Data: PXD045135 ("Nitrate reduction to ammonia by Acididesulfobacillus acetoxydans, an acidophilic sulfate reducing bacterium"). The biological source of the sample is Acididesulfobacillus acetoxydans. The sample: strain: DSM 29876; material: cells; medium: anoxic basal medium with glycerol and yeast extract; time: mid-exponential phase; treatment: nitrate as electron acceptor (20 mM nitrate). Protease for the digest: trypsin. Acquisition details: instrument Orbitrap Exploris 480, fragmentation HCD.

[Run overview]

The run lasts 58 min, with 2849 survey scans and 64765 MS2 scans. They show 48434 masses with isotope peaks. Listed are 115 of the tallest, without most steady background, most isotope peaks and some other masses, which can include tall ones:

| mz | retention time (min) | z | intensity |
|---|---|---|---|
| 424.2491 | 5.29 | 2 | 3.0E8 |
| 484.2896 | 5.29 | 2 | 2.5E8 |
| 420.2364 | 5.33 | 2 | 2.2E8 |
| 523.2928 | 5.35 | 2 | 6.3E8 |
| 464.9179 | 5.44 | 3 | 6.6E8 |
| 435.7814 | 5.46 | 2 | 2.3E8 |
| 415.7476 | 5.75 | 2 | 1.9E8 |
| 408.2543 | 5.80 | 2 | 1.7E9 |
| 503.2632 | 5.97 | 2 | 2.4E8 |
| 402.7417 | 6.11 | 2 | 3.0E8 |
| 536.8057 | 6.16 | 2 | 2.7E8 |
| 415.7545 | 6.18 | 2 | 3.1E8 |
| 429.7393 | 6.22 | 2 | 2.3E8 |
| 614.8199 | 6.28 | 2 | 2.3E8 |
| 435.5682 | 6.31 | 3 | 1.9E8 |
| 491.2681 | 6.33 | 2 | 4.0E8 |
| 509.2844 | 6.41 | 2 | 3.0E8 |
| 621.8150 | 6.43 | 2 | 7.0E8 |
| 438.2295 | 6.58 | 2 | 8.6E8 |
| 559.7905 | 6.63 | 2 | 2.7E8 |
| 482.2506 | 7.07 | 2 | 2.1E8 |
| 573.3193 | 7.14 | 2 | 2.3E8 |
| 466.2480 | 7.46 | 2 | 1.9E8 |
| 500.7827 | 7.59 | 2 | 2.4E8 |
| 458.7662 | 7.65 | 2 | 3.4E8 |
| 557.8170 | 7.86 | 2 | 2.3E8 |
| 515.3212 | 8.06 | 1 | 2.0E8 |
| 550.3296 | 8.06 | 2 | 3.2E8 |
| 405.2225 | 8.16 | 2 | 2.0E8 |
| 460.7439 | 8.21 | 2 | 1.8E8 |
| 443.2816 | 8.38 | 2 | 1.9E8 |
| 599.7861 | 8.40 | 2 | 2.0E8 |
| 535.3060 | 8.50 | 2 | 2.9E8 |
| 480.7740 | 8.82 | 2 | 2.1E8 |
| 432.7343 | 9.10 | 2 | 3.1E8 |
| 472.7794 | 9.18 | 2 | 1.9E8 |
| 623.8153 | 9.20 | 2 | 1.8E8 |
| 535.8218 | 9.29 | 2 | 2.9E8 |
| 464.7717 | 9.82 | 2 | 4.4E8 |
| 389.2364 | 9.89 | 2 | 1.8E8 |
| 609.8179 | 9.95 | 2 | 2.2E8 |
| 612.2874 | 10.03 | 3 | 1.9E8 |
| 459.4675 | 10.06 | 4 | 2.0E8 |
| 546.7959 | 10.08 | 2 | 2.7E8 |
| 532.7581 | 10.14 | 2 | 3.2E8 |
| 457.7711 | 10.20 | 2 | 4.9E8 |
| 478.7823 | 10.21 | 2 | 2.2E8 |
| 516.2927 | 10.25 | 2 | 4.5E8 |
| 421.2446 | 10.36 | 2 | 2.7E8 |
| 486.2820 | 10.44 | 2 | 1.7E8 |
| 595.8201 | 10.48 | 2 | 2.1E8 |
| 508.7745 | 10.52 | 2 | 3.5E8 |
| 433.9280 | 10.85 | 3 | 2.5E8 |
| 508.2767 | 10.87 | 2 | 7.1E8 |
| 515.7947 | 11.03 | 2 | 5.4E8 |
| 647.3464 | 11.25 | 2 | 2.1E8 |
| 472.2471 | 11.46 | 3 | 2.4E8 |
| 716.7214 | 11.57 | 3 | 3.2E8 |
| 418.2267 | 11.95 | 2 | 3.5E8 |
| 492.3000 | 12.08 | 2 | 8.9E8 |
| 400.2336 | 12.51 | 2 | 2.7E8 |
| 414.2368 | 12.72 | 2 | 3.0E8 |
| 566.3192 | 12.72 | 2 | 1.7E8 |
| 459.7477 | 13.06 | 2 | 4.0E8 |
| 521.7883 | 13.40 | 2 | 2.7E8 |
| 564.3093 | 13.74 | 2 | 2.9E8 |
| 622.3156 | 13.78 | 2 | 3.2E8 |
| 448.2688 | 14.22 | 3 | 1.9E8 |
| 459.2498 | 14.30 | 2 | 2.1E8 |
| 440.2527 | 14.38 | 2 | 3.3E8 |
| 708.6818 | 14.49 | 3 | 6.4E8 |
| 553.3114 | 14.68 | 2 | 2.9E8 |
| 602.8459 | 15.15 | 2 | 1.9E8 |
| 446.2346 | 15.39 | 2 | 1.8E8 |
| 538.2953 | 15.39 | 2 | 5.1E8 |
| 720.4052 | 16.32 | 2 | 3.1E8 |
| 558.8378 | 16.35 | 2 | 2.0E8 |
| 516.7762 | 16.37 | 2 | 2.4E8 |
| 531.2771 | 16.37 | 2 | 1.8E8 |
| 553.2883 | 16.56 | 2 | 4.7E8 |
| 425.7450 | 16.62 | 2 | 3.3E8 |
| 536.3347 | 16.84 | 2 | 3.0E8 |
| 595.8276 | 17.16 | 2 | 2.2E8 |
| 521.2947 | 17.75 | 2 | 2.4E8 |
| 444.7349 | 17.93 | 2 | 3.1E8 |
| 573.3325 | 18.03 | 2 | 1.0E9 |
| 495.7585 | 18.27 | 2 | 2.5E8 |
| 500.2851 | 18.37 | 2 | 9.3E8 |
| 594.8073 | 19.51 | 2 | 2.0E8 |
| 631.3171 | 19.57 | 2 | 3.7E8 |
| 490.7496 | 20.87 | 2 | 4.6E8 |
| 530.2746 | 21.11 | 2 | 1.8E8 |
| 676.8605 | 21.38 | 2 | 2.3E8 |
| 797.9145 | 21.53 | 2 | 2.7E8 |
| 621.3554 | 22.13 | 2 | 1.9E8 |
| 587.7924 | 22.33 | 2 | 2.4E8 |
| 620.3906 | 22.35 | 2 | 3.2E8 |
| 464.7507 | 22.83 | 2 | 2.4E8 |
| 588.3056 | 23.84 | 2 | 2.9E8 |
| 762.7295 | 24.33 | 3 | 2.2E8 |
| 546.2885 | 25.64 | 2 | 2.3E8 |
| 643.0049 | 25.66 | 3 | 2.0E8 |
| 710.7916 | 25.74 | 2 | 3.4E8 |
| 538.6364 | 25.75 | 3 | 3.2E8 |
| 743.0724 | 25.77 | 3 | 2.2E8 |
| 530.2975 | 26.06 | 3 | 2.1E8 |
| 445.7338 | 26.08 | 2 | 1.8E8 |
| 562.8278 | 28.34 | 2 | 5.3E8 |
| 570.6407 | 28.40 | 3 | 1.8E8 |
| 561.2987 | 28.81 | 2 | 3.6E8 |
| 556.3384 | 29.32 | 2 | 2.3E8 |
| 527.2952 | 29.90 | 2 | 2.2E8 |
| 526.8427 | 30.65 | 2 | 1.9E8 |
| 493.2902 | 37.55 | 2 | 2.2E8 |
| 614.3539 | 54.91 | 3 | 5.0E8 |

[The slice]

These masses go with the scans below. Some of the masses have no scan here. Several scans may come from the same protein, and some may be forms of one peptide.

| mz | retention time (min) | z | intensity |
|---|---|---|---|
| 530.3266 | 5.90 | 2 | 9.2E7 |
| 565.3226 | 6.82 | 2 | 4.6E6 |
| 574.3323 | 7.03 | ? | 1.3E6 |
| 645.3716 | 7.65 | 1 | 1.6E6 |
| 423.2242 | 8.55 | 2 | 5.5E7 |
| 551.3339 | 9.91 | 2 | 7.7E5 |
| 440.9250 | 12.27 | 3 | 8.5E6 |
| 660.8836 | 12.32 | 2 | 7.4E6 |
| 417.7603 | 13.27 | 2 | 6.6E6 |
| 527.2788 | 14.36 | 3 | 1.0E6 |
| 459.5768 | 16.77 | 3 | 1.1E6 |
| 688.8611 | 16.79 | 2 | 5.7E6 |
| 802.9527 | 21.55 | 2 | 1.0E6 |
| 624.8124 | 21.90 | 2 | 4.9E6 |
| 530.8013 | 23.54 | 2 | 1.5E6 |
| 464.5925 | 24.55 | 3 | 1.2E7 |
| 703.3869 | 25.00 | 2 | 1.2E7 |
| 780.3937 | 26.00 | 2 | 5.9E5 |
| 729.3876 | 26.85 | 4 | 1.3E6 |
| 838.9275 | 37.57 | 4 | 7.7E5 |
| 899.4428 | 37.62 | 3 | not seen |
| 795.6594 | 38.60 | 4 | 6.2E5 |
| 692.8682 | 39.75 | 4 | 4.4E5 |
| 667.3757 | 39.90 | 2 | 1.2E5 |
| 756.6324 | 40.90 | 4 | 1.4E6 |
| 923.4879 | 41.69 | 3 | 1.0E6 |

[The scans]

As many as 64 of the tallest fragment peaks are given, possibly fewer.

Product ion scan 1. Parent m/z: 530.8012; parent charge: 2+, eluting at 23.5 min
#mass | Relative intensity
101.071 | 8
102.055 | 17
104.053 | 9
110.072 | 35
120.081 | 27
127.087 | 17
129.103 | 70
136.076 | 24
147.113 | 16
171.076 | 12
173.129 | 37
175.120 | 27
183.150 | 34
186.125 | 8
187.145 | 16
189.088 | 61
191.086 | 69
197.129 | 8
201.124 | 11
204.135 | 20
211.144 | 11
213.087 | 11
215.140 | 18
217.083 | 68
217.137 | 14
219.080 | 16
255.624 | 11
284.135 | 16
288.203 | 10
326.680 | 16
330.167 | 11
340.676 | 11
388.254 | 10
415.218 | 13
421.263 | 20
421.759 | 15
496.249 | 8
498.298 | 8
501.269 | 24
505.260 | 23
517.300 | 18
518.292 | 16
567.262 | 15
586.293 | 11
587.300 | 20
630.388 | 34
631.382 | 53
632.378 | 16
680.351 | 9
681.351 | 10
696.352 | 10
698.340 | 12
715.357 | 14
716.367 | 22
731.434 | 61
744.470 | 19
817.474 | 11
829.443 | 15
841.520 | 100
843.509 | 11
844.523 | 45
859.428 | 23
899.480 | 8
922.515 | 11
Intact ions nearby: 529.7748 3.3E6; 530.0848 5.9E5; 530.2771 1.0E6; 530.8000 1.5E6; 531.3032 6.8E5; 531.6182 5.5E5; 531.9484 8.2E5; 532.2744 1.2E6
Candidates, best first: {"SELTLEAIGK": "99%"}
Ions assigned:
| m/z | ion |
|---|---|
| 102.055 | imm E |
| 129.103 | y1-H2O |
| 147.113 | y1 |
| 186.125 | y2-H2O |
| 189.088 | a2 |
| 204.135 | y2 |
| 217.083 | b2 |
| 330.167 | b3 |
| 388.254 | y4 |
| 415.218 | internal TLEA |
| 517.300 | y5 |
| 630.388 | y6 |
| 731.434 | y7 |
| 844.523 | y8 |

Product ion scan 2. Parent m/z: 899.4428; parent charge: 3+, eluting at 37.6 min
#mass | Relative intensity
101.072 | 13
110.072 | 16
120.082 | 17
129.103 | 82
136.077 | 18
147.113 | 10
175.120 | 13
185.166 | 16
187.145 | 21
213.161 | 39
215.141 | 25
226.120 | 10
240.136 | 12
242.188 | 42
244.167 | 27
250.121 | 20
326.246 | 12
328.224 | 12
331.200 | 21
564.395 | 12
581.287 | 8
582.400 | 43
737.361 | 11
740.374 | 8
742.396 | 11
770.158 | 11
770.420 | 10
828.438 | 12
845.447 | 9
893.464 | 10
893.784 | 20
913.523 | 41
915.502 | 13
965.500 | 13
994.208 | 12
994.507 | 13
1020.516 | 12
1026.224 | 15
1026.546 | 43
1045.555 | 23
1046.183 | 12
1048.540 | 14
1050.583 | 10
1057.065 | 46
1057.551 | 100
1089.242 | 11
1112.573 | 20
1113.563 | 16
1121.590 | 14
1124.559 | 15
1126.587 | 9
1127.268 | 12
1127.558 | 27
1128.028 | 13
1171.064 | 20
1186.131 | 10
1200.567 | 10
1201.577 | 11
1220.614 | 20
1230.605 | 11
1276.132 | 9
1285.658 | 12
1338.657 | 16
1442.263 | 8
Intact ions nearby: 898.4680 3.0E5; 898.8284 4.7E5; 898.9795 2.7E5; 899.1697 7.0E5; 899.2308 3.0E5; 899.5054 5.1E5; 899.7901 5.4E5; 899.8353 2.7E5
Candidates, best first: {"KQVSPLDDEFAKDVSEFGSLDELK": "90%"}
Ions assigned:
| m/z | ion |
|---|---|
| 101.072 | imm Q |
| 120.082 | imm F |
| 129.103 | y1-H2O |
| 147.113 | y1 |
| 240.136 | b2-NH3 |
| 242.188 | y2-H2O |
| 737.361 | b13++ |
| 893.464 | p-H2O+++ |
| 893.784 | p-NH3+++ |
| 994.507 | b9-H2O |
| 1020.516 | y9-NH3 |
| 1124.559 | y10 |
| 1127.558 | y20++ |
| 1171.064 | y21++ |
| 1220.614 | y22++ |
| 1230.605 | b11 |
| 1276.132 | y23-NH3++ |
| 1338.657 | y12 |
Probable co-eluting peptide: VILKQPFGAMLNNFAHPAALMVSPK (3+, m/z 898.83): b2 213.161, y2 244.167, b3 326.246, y3 331.200, b5 582.400, y9 913.523, y10 1050.583

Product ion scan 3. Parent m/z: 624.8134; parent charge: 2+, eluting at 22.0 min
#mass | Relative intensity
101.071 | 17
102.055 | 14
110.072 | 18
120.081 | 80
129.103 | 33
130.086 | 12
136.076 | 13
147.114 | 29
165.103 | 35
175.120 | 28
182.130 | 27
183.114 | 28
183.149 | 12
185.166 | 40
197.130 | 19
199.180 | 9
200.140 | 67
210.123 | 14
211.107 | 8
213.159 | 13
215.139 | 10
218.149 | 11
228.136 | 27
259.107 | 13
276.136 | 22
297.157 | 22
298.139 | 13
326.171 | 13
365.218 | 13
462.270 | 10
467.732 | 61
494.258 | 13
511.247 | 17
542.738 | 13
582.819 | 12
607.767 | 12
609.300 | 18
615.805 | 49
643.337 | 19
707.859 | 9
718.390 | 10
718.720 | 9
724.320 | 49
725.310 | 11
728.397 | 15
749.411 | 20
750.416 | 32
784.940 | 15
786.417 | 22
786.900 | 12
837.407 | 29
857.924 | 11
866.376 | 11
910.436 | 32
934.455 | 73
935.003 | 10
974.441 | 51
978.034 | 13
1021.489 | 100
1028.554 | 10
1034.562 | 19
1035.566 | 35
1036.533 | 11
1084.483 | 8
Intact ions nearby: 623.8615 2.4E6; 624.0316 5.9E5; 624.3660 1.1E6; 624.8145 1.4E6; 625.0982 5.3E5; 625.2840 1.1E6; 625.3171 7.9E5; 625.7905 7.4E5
Candidates, best first: {"QVSPLDDEFAK": "99%"}
Ions assigned:
| m/z | ion |
|---|---|
| 101.071 | a1 |
| 102.055 | imm E |
| 120.081 | imm F |
| 129.103 | y1-H2O |
| 130.086 | y1-NH3 |
| 147.114 | y1 |
| 200.140 | a2 |
| 210.123 | b2-H2O |
| 211.107 | b2-NH3 |
| 218.149 | y2 |
| 228.136 | b2 |
| 297.157 | b3-H2O |
| 298.139 | b3-NH3 |
| 326.171 | internal PLD |
| 365.218 | y3 |
| 467.732 | y8++ |
| 494.258 | y4 |
| 511.247 | y9++ |
| 609.300 | y5 |
| 615.805 | p-H2O++ |
| 724.320 | y6 |
| 837.407 | y7 |
| 934.455 | y8 |
| 1021.489 | y9 |
| 1084.483 | b10-H2O |

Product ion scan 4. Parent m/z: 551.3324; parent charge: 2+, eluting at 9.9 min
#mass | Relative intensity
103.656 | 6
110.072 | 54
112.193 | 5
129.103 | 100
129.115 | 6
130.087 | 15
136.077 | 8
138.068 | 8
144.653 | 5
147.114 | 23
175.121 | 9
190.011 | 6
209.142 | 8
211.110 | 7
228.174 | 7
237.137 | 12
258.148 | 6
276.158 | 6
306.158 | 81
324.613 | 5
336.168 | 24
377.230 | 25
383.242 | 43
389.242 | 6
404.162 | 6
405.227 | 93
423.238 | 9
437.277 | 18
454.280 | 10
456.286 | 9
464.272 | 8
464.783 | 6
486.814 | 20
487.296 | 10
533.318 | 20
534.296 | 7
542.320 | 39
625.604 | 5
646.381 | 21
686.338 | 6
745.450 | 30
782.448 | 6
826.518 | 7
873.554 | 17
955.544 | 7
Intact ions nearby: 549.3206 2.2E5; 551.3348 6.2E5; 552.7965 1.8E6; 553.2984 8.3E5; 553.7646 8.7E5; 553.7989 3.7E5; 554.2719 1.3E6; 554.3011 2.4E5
Candidates, best first: {"[Acetyl]-SVKVEKLEK": "99%"}
Ions assigned:
| m/z | ion |
|---|---|
| 129.103 | y1-H2O |
| 130.087 | y1-NH3 |
| 147.114 | y1 |
| 211.110 | b2-H2O |
| 258.148 | y2-H2O |
| 276.158 | y2 |
| 389.242 | y3 |
| 437.277 | y7++ |
| 456.286 | b4 |
| 486.814 | y8++ |
| 542.320 | p-H2O++ |
| 646.381 | y5 |
| 745.450 | y6 |
| 826.518 | b7 |
| 873.554 | y7 |
| 955.544 | b8 |

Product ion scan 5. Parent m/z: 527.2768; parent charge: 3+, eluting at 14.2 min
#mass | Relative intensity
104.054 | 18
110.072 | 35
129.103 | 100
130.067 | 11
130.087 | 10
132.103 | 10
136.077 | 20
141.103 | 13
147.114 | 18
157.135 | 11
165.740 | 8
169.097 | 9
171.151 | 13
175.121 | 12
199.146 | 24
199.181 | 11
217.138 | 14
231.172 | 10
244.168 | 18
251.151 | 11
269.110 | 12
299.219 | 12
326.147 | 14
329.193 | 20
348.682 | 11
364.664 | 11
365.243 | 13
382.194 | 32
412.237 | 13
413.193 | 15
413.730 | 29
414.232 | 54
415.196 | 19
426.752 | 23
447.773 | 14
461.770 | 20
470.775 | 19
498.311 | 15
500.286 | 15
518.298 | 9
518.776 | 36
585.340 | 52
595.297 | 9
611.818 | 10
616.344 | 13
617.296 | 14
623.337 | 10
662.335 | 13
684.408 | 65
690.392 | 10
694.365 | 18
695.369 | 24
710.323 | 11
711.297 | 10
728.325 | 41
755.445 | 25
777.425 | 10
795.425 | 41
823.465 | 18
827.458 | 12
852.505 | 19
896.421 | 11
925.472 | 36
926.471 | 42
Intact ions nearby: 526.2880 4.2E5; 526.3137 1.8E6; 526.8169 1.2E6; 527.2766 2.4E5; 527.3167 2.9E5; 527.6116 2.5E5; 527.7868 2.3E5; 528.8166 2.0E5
Candidates, best first: {"MLHMSQPAVSTHIK": "99%"}
Ions assigned:
| m/z | ion |
|---|---|
| 104.054 | imm M |
| 110.072 | imm H |
| 129.103 | y1-H2O |
| 130.087 | y1-NH3 |
| 147.114 | y1 |
| 217.138 | a2 |
| 326.147 | internal STH |
| 364.664 | b6++ |
| 382.194 | b3 |
| 413.193 | b7++ |
| 426.752 | y8++ |
| 498.311 | y4 |
| 585.340 | y5 |
| 684.408 | y6 |
| 711.297 | b6-NH3 |
| 728.325 | b6 |
| 755.445 | y7 |
| 852.505 | y8 |
| 896.421 | b8 |

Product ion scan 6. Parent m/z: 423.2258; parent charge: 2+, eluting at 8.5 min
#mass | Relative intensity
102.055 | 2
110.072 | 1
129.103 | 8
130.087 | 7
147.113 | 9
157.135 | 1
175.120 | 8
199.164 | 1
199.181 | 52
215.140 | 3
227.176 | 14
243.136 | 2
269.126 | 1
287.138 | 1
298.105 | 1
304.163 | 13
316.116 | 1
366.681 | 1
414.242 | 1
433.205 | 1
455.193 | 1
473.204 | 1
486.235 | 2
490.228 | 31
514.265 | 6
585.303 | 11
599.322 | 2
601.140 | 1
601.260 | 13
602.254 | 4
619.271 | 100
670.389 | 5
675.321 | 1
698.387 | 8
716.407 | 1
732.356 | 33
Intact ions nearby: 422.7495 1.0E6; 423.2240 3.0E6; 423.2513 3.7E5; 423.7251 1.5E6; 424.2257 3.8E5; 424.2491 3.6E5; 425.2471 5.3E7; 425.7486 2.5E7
Candidates, best first: {"LLEGEER": "99%"}
Ions assigned:
| m/z | ion |
|---|---|
| 102.055 | imm E |
| 175.120 | y1 |
| 199.181 | a2 |
| 215.140 | internal LE-CO |
| 227.176 | b2 |
| 243.136 | internal LE |
| 287.138 | y2-NH3 |
| 298.105 | internal EGE-H2O |
| 304.163 | y2 |
| 316.116 | internal EGE |
| 366.681 | y6++ |
| 433.205 | y3 |
| 473.204 | y4-NH3 |
| 490.228 | y4 |
| 601.260 | y5-H2O |
| 619.271 | y5 |
| 732.356 | y6 |

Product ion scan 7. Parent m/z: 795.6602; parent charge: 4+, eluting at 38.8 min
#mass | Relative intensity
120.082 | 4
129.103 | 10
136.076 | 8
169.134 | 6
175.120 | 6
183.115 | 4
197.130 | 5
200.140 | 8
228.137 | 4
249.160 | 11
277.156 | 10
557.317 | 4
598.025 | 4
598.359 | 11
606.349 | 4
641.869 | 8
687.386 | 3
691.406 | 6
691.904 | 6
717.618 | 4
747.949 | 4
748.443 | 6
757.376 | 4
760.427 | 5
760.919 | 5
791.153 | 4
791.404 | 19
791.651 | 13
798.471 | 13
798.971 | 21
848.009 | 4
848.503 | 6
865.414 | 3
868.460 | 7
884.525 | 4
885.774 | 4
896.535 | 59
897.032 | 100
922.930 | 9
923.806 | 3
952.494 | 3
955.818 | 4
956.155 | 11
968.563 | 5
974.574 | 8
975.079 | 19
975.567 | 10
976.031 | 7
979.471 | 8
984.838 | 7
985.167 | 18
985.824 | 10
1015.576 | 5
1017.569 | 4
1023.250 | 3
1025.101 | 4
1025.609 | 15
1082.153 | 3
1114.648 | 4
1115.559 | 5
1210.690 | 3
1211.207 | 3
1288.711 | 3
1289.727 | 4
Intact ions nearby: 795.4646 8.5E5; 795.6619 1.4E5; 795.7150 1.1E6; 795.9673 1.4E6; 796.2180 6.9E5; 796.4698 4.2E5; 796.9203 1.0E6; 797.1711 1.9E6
Candidates, best first: {"QVSPLDDEFAKDVSEFGSLDELKADIRR": "60%"}
Ions assigned:
| m/z | ion |
|---|---|
| 120.082 | imm F |
| 175.120 | y1 |
| 200.140 | a2 |
| 228.137 | b2 |
| 606.349 | y10-NH3++ |
| 757.376 | b14-H2O++ |
| 760.427 | y13++ |
| 791.153 | p-H2O++++ |
| 791.404 | p-NH3++++ |
| 791.651 | p-NH3++++ 13C |
| 868.460 | y15++ |
| 885.774 | y23+++ |
| 955.818 | y25+++ |
| 956.155 | y25+++ 13C |
| 984.838 | y26+++ |
| 985.167 | y26+++ 13C |
| 1210.690 | y10-H2O |

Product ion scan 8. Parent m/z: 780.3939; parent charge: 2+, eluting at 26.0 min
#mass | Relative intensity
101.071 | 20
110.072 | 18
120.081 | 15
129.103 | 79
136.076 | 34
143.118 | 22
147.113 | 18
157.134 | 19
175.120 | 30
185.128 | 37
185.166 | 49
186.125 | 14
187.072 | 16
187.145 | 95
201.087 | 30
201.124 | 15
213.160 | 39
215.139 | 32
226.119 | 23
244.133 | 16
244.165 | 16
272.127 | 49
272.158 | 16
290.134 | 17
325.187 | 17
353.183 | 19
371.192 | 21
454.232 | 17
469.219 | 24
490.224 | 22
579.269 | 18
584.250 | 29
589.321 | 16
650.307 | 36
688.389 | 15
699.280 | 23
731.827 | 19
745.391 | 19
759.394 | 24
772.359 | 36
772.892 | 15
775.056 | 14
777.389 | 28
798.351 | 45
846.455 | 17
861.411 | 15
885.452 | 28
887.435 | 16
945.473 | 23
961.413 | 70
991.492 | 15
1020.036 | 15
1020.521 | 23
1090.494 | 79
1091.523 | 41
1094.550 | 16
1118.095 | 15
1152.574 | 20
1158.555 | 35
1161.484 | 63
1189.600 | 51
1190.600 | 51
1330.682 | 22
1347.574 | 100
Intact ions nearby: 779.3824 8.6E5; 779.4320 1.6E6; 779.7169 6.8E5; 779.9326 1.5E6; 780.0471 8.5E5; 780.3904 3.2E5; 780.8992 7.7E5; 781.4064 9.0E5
Candidates, best first: {"EAAVVDESAVEAELK": "90%"}
Ions assigned:
| m/z | ion |
|---|---|
| 129.103 | y1-H2O |
| 147.113 | y1 |
| 201.087 | b2 |
| 244.133 | a3 |
| 272.127 | b3 |
| 353.183 | b4-H2O |
| 371.192 | b4 |
| 589.321 | y5 |
| 688.389 | y6 |
| 846.455 | y8 |
| 1189.600 | y11 |
| 1190.600 | y11 13C |
Probable co-eluting peptide: TLGEAEYVDDMYR (2+, m/z 781.35): y1 175.120, b2 215.139, y4 584.250, y5 699.280, y6 798.351, y7 961.413, y9 1161.484

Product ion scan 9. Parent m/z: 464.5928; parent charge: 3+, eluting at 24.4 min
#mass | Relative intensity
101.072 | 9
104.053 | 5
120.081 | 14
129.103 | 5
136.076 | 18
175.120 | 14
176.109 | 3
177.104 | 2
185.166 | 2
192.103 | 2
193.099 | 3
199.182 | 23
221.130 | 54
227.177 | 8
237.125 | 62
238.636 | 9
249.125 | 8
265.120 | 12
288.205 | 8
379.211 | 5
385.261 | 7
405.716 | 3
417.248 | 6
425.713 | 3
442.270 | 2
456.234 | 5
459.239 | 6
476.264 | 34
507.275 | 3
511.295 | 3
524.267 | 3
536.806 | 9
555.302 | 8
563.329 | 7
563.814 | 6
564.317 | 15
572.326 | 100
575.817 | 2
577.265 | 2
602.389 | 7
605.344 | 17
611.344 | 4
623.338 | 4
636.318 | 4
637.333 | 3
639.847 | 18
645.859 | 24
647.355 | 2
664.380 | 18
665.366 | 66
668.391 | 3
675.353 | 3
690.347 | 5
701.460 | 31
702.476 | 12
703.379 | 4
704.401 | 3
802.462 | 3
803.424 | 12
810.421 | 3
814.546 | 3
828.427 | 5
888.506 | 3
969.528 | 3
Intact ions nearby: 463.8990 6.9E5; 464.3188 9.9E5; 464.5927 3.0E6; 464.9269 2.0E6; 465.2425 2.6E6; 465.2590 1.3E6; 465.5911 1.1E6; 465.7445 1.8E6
Candidates, best first: {"TFANRVNIPGFR": "99%"}
Ions assigned:
| m/z | ion |
|---|---|
| 120.081 | imm F |
| 175.120 | y1 |
| 221.130 | a2 |
| 238.636 | y4++ |
| 249.125 | b2 |
| 379.211 | y3 |
| 459.239 | y4-NH3 |
| 476.264 | y4 |
| 536.806 | y9++ |
| 563.814 | y10-NH3++ |
| 572.326 | y10++ |
| 645.859 | y11++ |
| 802.462 | y7 |
| 803.424 | b7 |
Probable co-eluting peptide: TYTFELR (2+, m/z 465.24): b2 265.120, y2 288.205, y3 417.248, y4 564.317, y5 665.366, y6 828.427

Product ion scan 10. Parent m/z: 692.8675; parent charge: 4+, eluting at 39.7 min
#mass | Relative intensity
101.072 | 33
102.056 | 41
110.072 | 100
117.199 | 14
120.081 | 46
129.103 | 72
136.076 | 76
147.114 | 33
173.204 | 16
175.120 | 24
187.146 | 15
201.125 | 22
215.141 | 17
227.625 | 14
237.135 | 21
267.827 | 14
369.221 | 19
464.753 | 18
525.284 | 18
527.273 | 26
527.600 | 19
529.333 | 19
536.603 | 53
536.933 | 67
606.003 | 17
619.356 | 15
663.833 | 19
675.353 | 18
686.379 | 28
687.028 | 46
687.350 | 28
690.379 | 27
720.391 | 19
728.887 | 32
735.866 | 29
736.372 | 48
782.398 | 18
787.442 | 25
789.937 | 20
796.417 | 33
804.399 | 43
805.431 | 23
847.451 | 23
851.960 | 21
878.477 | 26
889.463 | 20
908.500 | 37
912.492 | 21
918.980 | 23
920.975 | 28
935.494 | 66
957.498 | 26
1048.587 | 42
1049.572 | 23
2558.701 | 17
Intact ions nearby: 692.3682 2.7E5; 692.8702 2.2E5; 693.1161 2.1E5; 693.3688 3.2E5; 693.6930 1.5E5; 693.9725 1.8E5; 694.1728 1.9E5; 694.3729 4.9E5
Candidates, best first: {"HVGKETLYNEALDHLLGPTYAEAVK": "90%"}
Ions assigned:
| m/z | ion |
|---|---|
| 102.056 | imm E |
| 110.072 | imm H |
| 129.103 | y1-H2O |
| 136.076 | imm Y |
| 147.114 | y1 |
| 237.135 | b2 |
| 464.753 | b8++ |
| 536.603 | b14+++ |
| 536.933 | b14+++ 13C |
| 735.866 | b13++ |
| 736.372 | b13++ 13C |
| 804.399 | b14++ |
| 878.477 | y8 |
| 920.975 | y17++ |
| 935.494 | y9 |
| 1048.587 | y10 |

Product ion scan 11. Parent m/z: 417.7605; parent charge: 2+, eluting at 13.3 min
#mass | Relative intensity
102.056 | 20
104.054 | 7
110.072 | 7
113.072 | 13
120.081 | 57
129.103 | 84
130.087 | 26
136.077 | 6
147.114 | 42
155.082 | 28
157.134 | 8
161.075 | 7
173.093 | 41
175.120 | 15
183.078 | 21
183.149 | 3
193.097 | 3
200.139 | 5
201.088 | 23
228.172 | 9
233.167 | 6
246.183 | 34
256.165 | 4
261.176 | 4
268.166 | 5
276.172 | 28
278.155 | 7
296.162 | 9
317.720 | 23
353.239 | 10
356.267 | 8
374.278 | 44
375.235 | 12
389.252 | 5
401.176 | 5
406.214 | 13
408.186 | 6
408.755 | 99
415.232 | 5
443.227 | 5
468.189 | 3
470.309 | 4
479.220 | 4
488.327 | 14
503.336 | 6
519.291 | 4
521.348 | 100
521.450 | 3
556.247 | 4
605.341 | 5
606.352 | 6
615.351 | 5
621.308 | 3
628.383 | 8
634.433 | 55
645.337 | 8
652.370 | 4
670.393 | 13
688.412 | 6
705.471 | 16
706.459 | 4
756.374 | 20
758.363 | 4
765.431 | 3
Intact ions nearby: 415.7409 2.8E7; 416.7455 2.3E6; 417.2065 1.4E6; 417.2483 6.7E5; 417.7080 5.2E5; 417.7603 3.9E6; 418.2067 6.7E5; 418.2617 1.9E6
Candidates, best first: {"EALFKVK": "99%"}
Ions assigned:
| m/z | ion |
|---|---|
| 102.056 | a1 |
| 120.081 | imm F |
| 129.103 | y1-H2O |
| 130.087 | y1-NH3 |
| 147.114 | y1 |
| 173.093 | a2 |
| 183.078 | b2-H2O |
| 201.088 | b2 |
| 228.172 | y2-H2O |
| 246.183 | y2 |
| 261.176 | y4++ |
| 276.172 | internal FK |
| 296.162 | b3-H2O |
| 317.720 | y5++ |
| 353.239 | y6++ |
| 356.267 | y3-H2O |
| 374.278 | y3 |
| 408.755 | p-H2O++ |
| 443.227 | b4-H2O |
| 488.327 | internal LFKV |
| 503.336 | y4-H2O |
| 521.348 | y4 |
| 634.433 | y5 |
| 670.393 | b6-H2O |
| 688.412 | b6 |
| 705.471 | y6 |

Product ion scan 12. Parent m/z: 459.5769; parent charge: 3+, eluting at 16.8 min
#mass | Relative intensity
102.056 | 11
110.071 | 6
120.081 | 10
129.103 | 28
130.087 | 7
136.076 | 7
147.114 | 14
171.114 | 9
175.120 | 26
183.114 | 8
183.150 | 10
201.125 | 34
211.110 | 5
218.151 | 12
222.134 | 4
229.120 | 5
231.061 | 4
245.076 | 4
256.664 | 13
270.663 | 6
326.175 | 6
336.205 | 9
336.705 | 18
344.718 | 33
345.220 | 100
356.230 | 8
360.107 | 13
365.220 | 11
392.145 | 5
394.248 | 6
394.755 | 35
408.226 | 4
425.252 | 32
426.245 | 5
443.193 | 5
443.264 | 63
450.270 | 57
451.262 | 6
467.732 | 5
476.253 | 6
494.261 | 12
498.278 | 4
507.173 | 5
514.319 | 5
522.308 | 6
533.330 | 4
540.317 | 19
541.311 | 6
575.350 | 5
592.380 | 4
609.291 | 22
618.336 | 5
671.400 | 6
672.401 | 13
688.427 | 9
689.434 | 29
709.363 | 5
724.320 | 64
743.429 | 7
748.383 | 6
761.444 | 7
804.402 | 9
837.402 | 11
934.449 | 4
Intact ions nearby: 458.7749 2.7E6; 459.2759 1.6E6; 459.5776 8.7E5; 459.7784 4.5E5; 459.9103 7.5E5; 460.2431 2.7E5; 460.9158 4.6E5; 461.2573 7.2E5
Against scan 3, the neutral mass is about 128.10 Da heavier. Recurring here: scan 3's y2, y3, y4, y5, y6, y7, y8 and y8++. Moved by the same mass: scan 3's b2 to 356.230 (b3 here).
Candidates, best first: {"KQVSPLDDEFAK": "99%"}
Ions assigned:
| m/z | ion |
|---|---|
| 102.056 | imm E |
| 120.081 | b2-H2O++ |
| 129.103 | y1-H2O |
| 130.087 | y1-NH3 |
| 147.114 | y1 |
| 183.114 | y3++ |
| 201.125 | y2-NH3 |
| 218.151 | y2 |
| 222.134 | b4++ |
| 270.663 | b5++ |
| 326.175 | internal PLD |
| 356.230 | b3 |
| 360.107 | internal DDE |
| 365.220 | y3 |
| 392.145 | internal DEF |
| 425.252 | b4-H2O |
| 443.264 | b4 |
| 467.732 | y8++ |
| 476.253 | y4-H2O |
| 494.261 | y4 |
| 507.173 | internal DDEF |
| 522.308 | b5-H2O |
| 540.317 | b5 |
| 609.291 | y5 |
| 724.320 | y6 |
| 837.402 | y7 |
| 934.449 | y8 |

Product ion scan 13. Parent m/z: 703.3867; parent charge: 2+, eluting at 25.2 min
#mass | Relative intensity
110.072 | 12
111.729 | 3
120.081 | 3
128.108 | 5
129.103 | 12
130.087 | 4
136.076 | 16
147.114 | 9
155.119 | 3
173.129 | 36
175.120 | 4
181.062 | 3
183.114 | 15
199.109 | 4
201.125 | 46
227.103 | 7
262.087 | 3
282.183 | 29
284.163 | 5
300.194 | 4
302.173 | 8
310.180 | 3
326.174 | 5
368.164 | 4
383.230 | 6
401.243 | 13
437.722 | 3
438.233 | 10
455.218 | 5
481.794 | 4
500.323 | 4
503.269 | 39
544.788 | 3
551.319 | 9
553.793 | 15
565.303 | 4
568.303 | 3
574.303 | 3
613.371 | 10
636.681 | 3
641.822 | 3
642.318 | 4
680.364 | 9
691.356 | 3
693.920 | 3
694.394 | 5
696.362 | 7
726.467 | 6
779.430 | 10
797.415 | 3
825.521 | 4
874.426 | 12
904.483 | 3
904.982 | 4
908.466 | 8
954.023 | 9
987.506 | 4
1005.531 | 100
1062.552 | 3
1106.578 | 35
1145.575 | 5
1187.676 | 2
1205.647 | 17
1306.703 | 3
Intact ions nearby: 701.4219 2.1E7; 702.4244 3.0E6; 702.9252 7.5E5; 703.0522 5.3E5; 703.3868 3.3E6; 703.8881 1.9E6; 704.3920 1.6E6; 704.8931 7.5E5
Candidates, best first: {"VTVTPEVELGAYK": "99%"}
Ions assigned:
| m/z | ion |
|---|---|
| 129.103 | y1-H2O |
| 130.087 | y1-NH3 |
| 136.076 | imm Y |
| 147.114 | y1 |
| 173.129 | a2 |
| 183.114 | b2-H2O |
| 199.109 | internal TP |
| 201.125 | b2 |
| 227.103 | internal PE |
| 282.183 | b3-H2O |
| 284.163 | internal TVT-H2O |
| 300.194 | b3 |
| 302.173 | internal TVT |
| 310.180 | y2 |
| 326.174 | internal PEV |
| 383.230 | b4-H2O |
| 401.243 | b4 |
| 438.233 | y4 |
| 455.218 | internal PEVE |
| 503.269 | y9++ |
| 544.788 | y10-H2O++ |
| 551.319 | y5 |
| 553.793 | y10++ |
| 568.303 | internal PEVEL |
| 680.364 | y6 |
| 779.430 | y7 |
| 908.466 | y8 |
| 987.506 | y9-H2O |
| 1005.531 | y9 |
| 1106.578 | y10 |
| 1205.647 | y11 |
| 1306.703 | y12 |

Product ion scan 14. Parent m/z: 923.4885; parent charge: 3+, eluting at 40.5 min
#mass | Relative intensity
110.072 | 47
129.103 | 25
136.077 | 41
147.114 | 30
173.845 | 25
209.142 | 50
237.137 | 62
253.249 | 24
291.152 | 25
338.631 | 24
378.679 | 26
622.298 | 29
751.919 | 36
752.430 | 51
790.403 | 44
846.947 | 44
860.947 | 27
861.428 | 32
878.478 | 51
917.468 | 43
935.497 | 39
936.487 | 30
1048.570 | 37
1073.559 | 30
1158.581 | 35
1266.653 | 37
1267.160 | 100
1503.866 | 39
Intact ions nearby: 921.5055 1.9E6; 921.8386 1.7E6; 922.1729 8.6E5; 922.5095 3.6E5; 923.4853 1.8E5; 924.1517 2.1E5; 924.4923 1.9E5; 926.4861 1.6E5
Same neutral mass as scan 10, at another charge. The peaks in common include that scan's b2, y1, y8, y9 and y10.
Candidates, best first: {"HVGKETLYNEALDHLLGPTYAEAVK": "60%"}
Ions assigned:
| m/z | ion |
|---|---|
| 110.072 | imm H |
| 129.103 | y1-H2O |
| 136.077 | imm Y |
| 147.114 | y1 |
| 209.142 | a2 |
| 237.137 | b2 |
| 860.947 | b15++ |
| 861.428 | y8-NH3 |
| 878.478 | y8 |
| 917.468 | b16++ |
| 935.497 | y9 |
| 1048.570 | y10 |
| 1266.653 | y23++ |
| 1267.160 | y23++ 13C |

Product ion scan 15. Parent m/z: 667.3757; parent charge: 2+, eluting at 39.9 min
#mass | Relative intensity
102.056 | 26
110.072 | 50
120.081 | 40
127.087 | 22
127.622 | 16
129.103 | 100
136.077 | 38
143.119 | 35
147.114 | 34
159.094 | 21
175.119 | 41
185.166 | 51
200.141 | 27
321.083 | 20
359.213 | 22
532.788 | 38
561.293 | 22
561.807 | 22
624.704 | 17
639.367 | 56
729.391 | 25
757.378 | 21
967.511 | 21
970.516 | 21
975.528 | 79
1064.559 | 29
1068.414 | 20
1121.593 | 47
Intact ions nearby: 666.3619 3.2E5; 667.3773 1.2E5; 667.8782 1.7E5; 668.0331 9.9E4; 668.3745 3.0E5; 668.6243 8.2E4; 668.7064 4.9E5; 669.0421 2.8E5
Candidates, best first: unknown

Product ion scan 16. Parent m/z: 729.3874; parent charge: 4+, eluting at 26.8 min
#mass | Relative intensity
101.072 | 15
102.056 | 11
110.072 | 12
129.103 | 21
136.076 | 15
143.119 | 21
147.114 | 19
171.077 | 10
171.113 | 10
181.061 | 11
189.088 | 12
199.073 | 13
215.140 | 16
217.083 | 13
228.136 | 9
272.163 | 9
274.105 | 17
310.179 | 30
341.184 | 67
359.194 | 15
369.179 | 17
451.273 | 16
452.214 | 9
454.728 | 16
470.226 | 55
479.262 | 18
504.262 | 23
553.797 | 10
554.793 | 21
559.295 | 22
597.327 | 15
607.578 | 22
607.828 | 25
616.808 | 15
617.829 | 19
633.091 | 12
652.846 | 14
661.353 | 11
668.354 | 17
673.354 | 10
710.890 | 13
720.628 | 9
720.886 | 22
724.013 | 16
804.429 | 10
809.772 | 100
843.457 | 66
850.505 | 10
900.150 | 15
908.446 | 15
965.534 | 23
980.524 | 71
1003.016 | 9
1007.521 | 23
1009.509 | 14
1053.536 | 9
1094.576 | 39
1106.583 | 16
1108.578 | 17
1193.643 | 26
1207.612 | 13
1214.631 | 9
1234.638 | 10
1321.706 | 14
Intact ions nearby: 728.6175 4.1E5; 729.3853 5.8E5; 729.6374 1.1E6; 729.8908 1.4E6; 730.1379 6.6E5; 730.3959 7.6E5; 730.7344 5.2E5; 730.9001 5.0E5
Candidates, best first: {"ESGITPVDRPEVDVVQVEDGKELIYK": "99%"}
Ions assigned:
| m/z | ion |
|---|---|
| 101.072 | imm Q |
| 102.056 | a1 |
| 129.103 | y1-H2O |
| 136.076 | imm Y |
| 143.119 | internal GI-CO |
| 147.114 | y1 |
| 171.113 | internal GI |
| 189.088 | a2 |
| 199.073 | b2-H2O |
| 215.140 | internal IT |
| 217.083 | b2 |
| 228.136 | internal VQ |
| 272.163 | internal GIT |
| 274.105 | b3 |
| 310.179 | y2 |
| 359.194 | internal SGIT |
| 369.179 | b4-H2O |
| 470.226 | b5-H2O |
| 597.327 | y10++ |
| 652.846 | y11-NH3++ |
| 661.353 | y11++ |
| 710.890 | y12++ |
| 809.772 | y21+++ |
| 843.457 | y22+++ |
| 850.505 | y7 |
| 900.150 | y24+++ |
| 965.534 | y8 |
| 980.524 | y17++ |
| 1094.576 | y9 |
| 1193.643 | y10 |
| 1321.706 | y11 |

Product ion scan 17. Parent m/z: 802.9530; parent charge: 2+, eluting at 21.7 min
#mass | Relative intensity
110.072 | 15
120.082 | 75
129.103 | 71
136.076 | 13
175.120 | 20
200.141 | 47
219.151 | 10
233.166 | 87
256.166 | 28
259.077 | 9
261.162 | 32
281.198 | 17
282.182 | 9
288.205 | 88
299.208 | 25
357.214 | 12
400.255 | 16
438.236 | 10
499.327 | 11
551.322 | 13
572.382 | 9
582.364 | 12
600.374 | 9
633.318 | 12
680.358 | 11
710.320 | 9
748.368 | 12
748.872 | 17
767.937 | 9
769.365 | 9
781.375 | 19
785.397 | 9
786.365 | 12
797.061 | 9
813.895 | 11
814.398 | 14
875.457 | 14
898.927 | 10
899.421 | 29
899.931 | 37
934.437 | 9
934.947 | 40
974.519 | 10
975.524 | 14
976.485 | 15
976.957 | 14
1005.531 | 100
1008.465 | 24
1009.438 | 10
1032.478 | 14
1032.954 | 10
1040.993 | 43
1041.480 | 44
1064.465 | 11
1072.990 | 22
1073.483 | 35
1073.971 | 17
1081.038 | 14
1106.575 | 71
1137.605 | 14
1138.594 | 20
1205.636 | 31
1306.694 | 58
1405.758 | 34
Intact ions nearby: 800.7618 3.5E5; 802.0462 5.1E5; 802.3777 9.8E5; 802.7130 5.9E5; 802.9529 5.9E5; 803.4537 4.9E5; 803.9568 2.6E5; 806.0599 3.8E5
Against scan 13, the neutral mass is about 199.13 Da heavier. Shared peaks include scan 13's y4, y5, y6, y9, y10, y11 and y12. Shifted by that mass: that scan's b2 to 400.255 (b4 here), b3 to 499.327 (b5 here), b4 to 600.374 (b6 here).
Candidates, best first: {"AKVTVTPEVELGAYK": "99%"}
Ions assigned:
| m/z | ion |
|---|---|
| 129.103 | y1-H2O |
| 136.076 | imm Y |
| 200.141 | b2 |
| 281.198 | b3-H2O |
| 282.182 | b3-NH3 |
| 299.208 | b3 |
| 400.255 | b4 |
| 438.236 | y4 |
| 499.327 | b5 |
| 551.322 | y5 |
| 572.382 | a6 |
| 582.364 | b6-H2O |
| 600.374 | b6 |
| 680.358 | y6 |
| 1005.531 | y9 |
| 1106.575 | y10 |
| 1205.636 | y11 |
| 1306.694 | y12 |
| 1405.758 | y13 |

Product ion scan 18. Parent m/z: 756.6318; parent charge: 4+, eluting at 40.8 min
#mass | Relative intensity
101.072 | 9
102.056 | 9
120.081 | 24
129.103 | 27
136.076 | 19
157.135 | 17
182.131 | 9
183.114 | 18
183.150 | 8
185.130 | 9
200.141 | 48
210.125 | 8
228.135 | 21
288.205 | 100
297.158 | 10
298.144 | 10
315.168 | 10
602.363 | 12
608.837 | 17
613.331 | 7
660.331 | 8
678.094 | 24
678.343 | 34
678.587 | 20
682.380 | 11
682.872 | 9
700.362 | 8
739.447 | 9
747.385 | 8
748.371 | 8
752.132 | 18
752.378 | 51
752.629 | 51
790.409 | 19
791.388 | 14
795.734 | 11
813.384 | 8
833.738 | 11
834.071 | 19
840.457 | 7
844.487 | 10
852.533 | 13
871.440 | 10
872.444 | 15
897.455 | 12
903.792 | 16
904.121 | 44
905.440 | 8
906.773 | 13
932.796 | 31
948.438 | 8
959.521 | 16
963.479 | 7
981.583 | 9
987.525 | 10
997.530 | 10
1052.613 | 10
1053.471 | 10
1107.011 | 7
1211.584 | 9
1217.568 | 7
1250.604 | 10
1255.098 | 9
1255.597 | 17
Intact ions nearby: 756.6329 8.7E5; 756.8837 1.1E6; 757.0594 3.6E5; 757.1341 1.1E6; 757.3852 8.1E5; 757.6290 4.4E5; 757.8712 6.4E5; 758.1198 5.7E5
Candidates, best first: {"QVSPLDDEFAKDVSEFGSLDELKADIR": "90%"}
Ions assigned:
| m/z | ion |
|---|---|
| 101.072 | a1 |
| 102.056 | imm E |
| 120.081 | imm F |
| 200.141 | a2 |
| 210.125 | b2-H2O |
| 228.135 | b2 |
| 288.205 | y2 |
| 297.158 | b3-H2O |
| 298.144 | b3-NH3 |
| 315.168 | b3 |
| 602.363 | y5 |
| 608.837 | y11++ |
| 678.094 | y24++++ |
| 678.343 | y24++++ 13C |
| 682.380 | y12++ |
| 752.132 | p-H2O++++ |
| 752.378 | p-NH3++++ |
| 752.629 | p-NH3++++ 13C |
| 790.409 | y14++ |
| 833.738 | y22+++ |
| 834.071 | y22+++ 13C |
| 844.487 | y7 |
| 871.440 | y23+++ |
| 897.455 | y16++ |
| 903.792 | y24+++ |
| 904.121 | y24+++ 13C |
| 932.796 | y25+++ |
| 959.521 | y8 |
| 1211.584 | b22++ |
Probable co-eluting peptide: AILREVGIEAYDFMQDAAQK (3+, m/z 756.72): b2 185.130, y6 660.331, b7 739.447, b8 852.533, b9 981.583, b10 1052.613, y9 1053.471

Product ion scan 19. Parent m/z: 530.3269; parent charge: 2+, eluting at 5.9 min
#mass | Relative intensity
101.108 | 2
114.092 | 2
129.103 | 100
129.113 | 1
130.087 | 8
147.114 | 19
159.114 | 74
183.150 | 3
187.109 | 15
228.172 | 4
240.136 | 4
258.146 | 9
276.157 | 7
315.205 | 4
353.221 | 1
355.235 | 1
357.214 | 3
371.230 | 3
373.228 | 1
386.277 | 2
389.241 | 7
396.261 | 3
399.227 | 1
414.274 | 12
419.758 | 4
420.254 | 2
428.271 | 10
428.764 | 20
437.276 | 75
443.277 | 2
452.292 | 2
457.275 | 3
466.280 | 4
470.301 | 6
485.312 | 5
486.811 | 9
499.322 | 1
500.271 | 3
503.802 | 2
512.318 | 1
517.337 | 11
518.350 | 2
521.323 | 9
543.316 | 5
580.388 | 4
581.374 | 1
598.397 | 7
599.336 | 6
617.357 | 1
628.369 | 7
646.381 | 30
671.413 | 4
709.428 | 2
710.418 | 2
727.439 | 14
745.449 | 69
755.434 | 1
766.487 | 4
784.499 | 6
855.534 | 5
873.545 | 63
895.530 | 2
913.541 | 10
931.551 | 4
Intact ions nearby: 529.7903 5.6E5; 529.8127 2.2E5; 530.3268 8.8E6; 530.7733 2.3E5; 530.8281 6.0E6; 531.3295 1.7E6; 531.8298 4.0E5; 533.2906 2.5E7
Relative to scan 4, this peptide measures about 42.01 Da lighter. The peaks in common include scan 4's y1, y2, y3, y5, y6, y7, y7++ and y8++. Shifted by that mass: that scan's b4 to 414.274, b7 to 784.499, b8 to 913.541.
Candidates, best first: {"SVKVEKLEK": "99%"}
Ions assigned:
| m/z | ion |
|---|---|
| 101.108 | imm K |
| 129.103 | y1-H2O |
| 130.087 | y1-NH3 |
| 147.114 | y1 |
| 159.114 | a2 |
| 187.109 | b2 |
| 228.172 | internal VK |
| 258.146 | y2-H2O |
| 276.157 | y2 |
| 315.205 | b3 |
| 357.214 | internal KVE |
| 371.230 | y3-H2O |
| 373.228 | y6++ |
| 386.277 | a4 |
| 389.241 | y3 |
| 396.261 | b4-H2O |
| 414.274 | b4 |
| 428.271 | y7-H2O++ |
| 428.764 | y7-NH3++ |
| 437.276 | y7++ |
| 457.275 | b8++ |
| 470.301 | internal VEKL |
| 485.312 | internal KVEK |
| 486.811 | y8++ |
| 499.322 | y4-H2O |
| 500.271 | internal EKLE |
| 517.337 | y4 |
| 521.323 | p-H2O++ |
| 543.316 | b5 |
| 628.369 | y5-H2O |
| 646.381 | y5 |
| 671.413 | b6 |
| 727.439 | y6-H2O |
| 745.449 | y6 |
| 766.487 | b7-H2O |
| 784.499 | b7 |
| 855.534 | y7-H2O |
| 873.545 | y7 |
| 895.530 | b8-H2O |
| 913.541 | b8 |

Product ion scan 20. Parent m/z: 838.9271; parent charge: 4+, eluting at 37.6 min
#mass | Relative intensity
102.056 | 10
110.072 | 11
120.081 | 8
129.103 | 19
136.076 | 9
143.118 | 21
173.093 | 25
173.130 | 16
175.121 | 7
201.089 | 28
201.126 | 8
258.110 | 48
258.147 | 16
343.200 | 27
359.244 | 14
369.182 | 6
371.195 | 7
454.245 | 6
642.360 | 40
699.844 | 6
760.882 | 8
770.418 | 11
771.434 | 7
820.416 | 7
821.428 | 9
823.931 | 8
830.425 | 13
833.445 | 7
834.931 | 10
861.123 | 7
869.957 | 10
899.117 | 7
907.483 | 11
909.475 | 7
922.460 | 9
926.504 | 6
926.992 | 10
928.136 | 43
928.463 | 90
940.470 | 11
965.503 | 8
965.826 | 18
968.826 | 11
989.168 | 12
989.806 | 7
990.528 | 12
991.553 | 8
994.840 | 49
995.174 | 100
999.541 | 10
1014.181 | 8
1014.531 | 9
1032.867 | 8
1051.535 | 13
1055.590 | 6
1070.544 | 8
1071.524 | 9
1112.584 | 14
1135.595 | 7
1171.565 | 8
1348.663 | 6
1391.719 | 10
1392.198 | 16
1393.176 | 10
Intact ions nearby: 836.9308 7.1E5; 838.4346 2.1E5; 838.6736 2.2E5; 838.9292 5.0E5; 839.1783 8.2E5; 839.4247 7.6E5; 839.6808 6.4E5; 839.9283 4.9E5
Candidates, best first: {"AEGISISDDELNEKLVQLAEQYHQPADALR": "99%"}
Ions assigned:
| m/z | ion |
|---|---|
| 102.056 | imm E |
| 110.072 | imm H |
| 136.076 | imm Y |
| 173.093 | a2 |
| 173.130 | internal IS-CO |
| 175.121 | y1 |
| 201.089 | b2 |
| 201.126 | internal IS |
| 258.110 | b3 |
| 258.147 | internal EK |
| 343.200 | a4 |
| 359.244 | y3 |
| 371.195 | b4 |
| 454.245 | y8++ |
| 642.360 | y6 |
| 699.844 | y12++ |
| 770.418 | y7 |
| 820.416 | y14++ |
| 869.957 | y15++ |
| 899.117 | y23+++ |
| 907.483 | y8 |
| 926.504 | y16++ |
| 928.136 | y24+++ |
| 928.463 | y24+++ 13C |
| 965.826 | y25+++ |
| 990.528 | y17++ |
| 994.840 | y26+++ |
| 995.174 | y26+++ 13C |
| 1051.535 | y28+++ |
| 1070.544 | y9 |
| 1391.719 | y24++ |

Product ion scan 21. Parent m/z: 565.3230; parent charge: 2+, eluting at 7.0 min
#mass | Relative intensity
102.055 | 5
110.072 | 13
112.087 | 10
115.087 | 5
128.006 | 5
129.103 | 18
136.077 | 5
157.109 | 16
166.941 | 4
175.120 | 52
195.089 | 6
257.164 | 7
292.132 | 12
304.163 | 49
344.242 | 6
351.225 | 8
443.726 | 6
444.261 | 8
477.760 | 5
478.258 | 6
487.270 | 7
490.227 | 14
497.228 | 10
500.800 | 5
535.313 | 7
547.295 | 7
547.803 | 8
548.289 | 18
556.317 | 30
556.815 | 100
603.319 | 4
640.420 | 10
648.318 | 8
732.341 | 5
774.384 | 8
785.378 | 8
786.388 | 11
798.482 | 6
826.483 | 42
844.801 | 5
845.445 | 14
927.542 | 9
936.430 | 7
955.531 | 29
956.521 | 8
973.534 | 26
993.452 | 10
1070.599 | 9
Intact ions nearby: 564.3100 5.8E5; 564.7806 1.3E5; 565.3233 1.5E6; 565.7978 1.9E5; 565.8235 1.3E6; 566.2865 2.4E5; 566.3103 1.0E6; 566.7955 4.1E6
Compared with scan 6, the neutral mass is about 284.19 Da heavier. Recurring here: that scan's y1, y2, y4 and y6.
Candidates, best first: {"RKLLEGEER": "99%"}
Ions assigned:
| m/z | ion |
|---|---|
| 102.055 | imm E |
| 112.087 | imm R-NH3 |
| 157.109 | y1-H2O |
| 175.120 | y1 |
| 304.163 | y2 |
| 478.258 | b8++ |
| 487.270 | y8++ |
| 490.227 | y4 |
| 556.317 | p-H2O++ |
| 556.815 | p-NH3++ |
| 640.420 | b5 |
| 732.341 | y6 |
| 798.482 | a7 |
| 826.483 | b7 |
| 845.445 | y7 |
| 955.531 | b8 |
| 956.521 | y8-NH3 |
| 973.534 | y8 |

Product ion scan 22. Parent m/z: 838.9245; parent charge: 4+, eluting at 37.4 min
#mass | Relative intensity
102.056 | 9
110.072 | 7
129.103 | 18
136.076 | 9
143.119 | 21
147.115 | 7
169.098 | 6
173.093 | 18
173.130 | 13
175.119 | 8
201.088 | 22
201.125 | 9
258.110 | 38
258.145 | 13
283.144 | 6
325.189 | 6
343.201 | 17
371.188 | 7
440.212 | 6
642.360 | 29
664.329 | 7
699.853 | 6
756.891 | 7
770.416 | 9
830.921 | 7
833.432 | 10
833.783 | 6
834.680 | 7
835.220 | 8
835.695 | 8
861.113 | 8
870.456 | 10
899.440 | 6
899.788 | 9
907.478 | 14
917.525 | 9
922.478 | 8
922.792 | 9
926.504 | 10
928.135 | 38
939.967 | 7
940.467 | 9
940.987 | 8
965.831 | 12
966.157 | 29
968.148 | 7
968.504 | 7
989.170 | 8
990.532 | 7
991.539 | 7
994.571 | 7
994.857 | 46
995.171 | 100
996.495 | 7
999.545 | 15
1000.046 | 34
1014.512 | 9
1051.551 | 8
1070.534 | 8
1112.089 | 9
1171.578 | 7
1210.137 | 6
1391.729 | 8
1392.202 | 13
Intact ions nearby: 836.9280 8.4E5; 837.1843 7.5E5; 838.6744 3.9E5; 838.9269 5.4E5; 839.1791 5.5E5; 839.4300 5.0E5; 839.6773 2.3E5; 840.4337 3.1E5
The same precursor as scan 20 and at about the same time. Recurring here: scan 20's y9, y12++, y16++, y17++, y24+++, y25+++, y26+++ and y28+++.
Candidates, best first: {"AEGISISDDELNEKLVQLAEQYHQPADALR": "99%"}
Ions assigned:
| m/z | ion |
|---|---|
| 102.056 | imm E |
| 110.072 | imm H |
| 136.076 | imm Y |
| 173.093 | a2 |
| 175.119 | y1 |
| 201.088 | b2 |
| 258.110 | b3 |
| 258.145 | internal GIS |
| 343.201 | a4 |
| 371.188 | b4 |
| 440.212 | b5-H2O |
| 642.360 | y6 |
| 664.329 | y11++ |
| 699.853 | y12++ |
| 770.416 | y7 |
| 834.680 | p-NH3++++ |
| 907.478 | y8 |
| 926.504 | y16++ |
| 928.135 | y24+++ |
| 965.831 | y25+++ |
| 966.157 | y25+++ 13C |
| 990.532 | y17++ |
| 994.857 | y26+++ |
| 1051.551 | y28+++ |
| 1070.534 | y9 |
| 1112.089 | y19++ |

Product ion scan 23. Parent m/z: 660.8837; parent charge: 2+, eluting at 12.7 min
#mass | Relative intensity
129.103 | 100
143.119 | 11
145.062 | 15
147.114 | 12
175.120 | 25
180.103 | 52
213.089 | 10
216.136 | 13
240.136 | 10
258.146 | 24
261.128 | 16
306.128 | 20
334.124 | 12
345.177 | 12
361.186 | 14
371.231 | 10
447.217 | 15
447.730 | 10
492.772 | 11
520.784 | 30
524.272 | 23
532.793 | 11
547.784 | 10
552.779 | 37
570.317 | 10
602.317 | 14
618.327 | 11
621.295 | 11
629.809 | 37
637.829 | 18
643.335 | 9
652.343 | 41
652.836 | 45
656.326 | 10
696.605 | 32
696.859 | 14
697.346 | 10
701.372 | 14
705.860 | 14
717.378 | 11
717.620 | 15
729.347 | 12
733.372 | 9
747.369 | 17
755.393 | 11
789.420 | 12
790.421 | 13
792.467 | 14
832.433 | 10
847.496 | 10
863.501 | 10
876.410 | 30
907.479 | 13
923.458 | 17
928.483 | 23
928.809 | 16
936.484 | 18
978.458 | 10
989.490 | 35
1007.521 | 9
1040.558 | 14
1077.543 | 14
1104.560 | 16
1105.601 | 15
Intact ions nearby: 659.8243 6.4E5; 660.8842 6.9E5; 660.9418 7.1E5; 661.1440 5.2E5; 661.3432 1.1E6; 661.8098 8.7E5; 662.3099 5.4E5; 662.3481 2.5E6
Candidates, best first: {"SKELAGKEALFK": "90%"}
Ions assigned:
| m/z | ion |
|---|---|
| 129.103 | y1-H2O |
| 147.114 | y1 |
| 216.136 | b2 |
| 345.177 | b3 |
| 792.467 | y7 |
| 863.501 | y8 |
Probable co-eluting peptide: SGIIM[Oxidation]PDTAKEKPQEGEVVAVGPGKM[Oxidation]EKGER (5+, m/z 660.74): b2 145.062, y1 175.120, b3 258.146, y3 361.186, b4 371.231, y5 618.327, y10 1104.560

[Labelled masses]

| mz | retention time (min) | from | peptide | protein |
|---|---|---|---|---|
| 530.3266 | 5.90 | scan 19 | SVKVEKLEK | tig |
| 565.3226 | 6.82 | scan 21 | RKLLEGEER | tig |
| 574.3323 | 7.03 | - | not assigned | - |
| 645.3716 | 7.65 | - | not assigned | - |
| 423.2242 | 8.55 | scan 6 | LLEGEER | tig |
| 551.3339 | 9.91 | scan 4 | [Acetyl]-SVKVEKLEK | tig |
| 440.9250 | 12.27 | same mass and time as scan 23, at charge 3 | SKELAGKEALFK | tig |
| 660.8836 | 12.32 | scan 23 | SKELAGKEALFK | tig |
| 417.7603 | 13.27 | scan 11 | EALFKVK | tig |
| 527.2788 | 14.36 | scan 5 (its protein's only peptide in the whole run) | MLHMSQPAVSTHIK | RuBisCO operon transcriptional regulator (A0A8S0XCH9) (rests on one peptide) |
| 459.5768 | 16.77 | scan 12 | KQVSPLDDEFAK | tig |
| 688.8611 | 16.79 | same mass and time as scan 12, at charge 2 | KQVSPLDDEFAK | tig |
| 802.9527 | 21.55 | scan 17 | AKVTVTPEVELGAYK | tig |
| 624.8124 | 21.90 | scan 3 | QVSPLDDEFAK | tig |
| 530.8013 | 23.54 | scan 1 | SELTLEAIGK | tig |
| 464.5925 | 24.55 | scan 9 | TFANRVNIPGFR | tig |
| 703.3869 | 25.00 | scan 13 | VTVTPEVELGAYK | tig |
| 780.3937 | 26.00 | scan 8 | EAAVVDESAVEAELK | tig |
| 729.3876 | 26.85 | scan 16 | ESGITPVDRPEVDVVQVEDGKELIYK | tig |
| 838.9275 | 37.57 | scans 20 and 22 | AEGISISDDELNEKLVQLAEQYHQPADALR | tig |
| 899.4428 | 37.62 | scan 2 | KQVSPLDDEFAKDVSEFGSLDELK | tig |
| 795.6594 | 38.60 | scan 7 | QVSPLDDEFAKDVSEFGSLDELKADIRR (uncertain) | tig, if the peptide is right |
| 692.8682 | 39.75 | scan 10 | HVGKETLYNEALDHLLGPTYAEAVK | tig |
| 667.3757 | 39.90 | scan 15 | not assigned | - |
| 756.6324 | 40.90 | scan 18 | QVSPLDDEFAKDVSEFGSLDELKADIR | tig |
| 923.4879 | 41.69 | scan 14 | HVGKETLYNEALDHLLGPTYAEAVK (uncertain) | tig, if the peptide is right |

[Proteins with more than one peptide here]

- Scans 1, 2, 3, 4, 6, 8, 9, 10, 11, 12, 13, 16, 17, 18, 19, 20, 21, 22 and 23: 17 peptides of Trigger factor (tig, A0A8S0Y1G2). These scans cover residues 2-10, 34-45, 57-122, 129-143, 225-238, 245-281 and 358-397 of its 427 residues. Scans 7 and 14 may belong here too.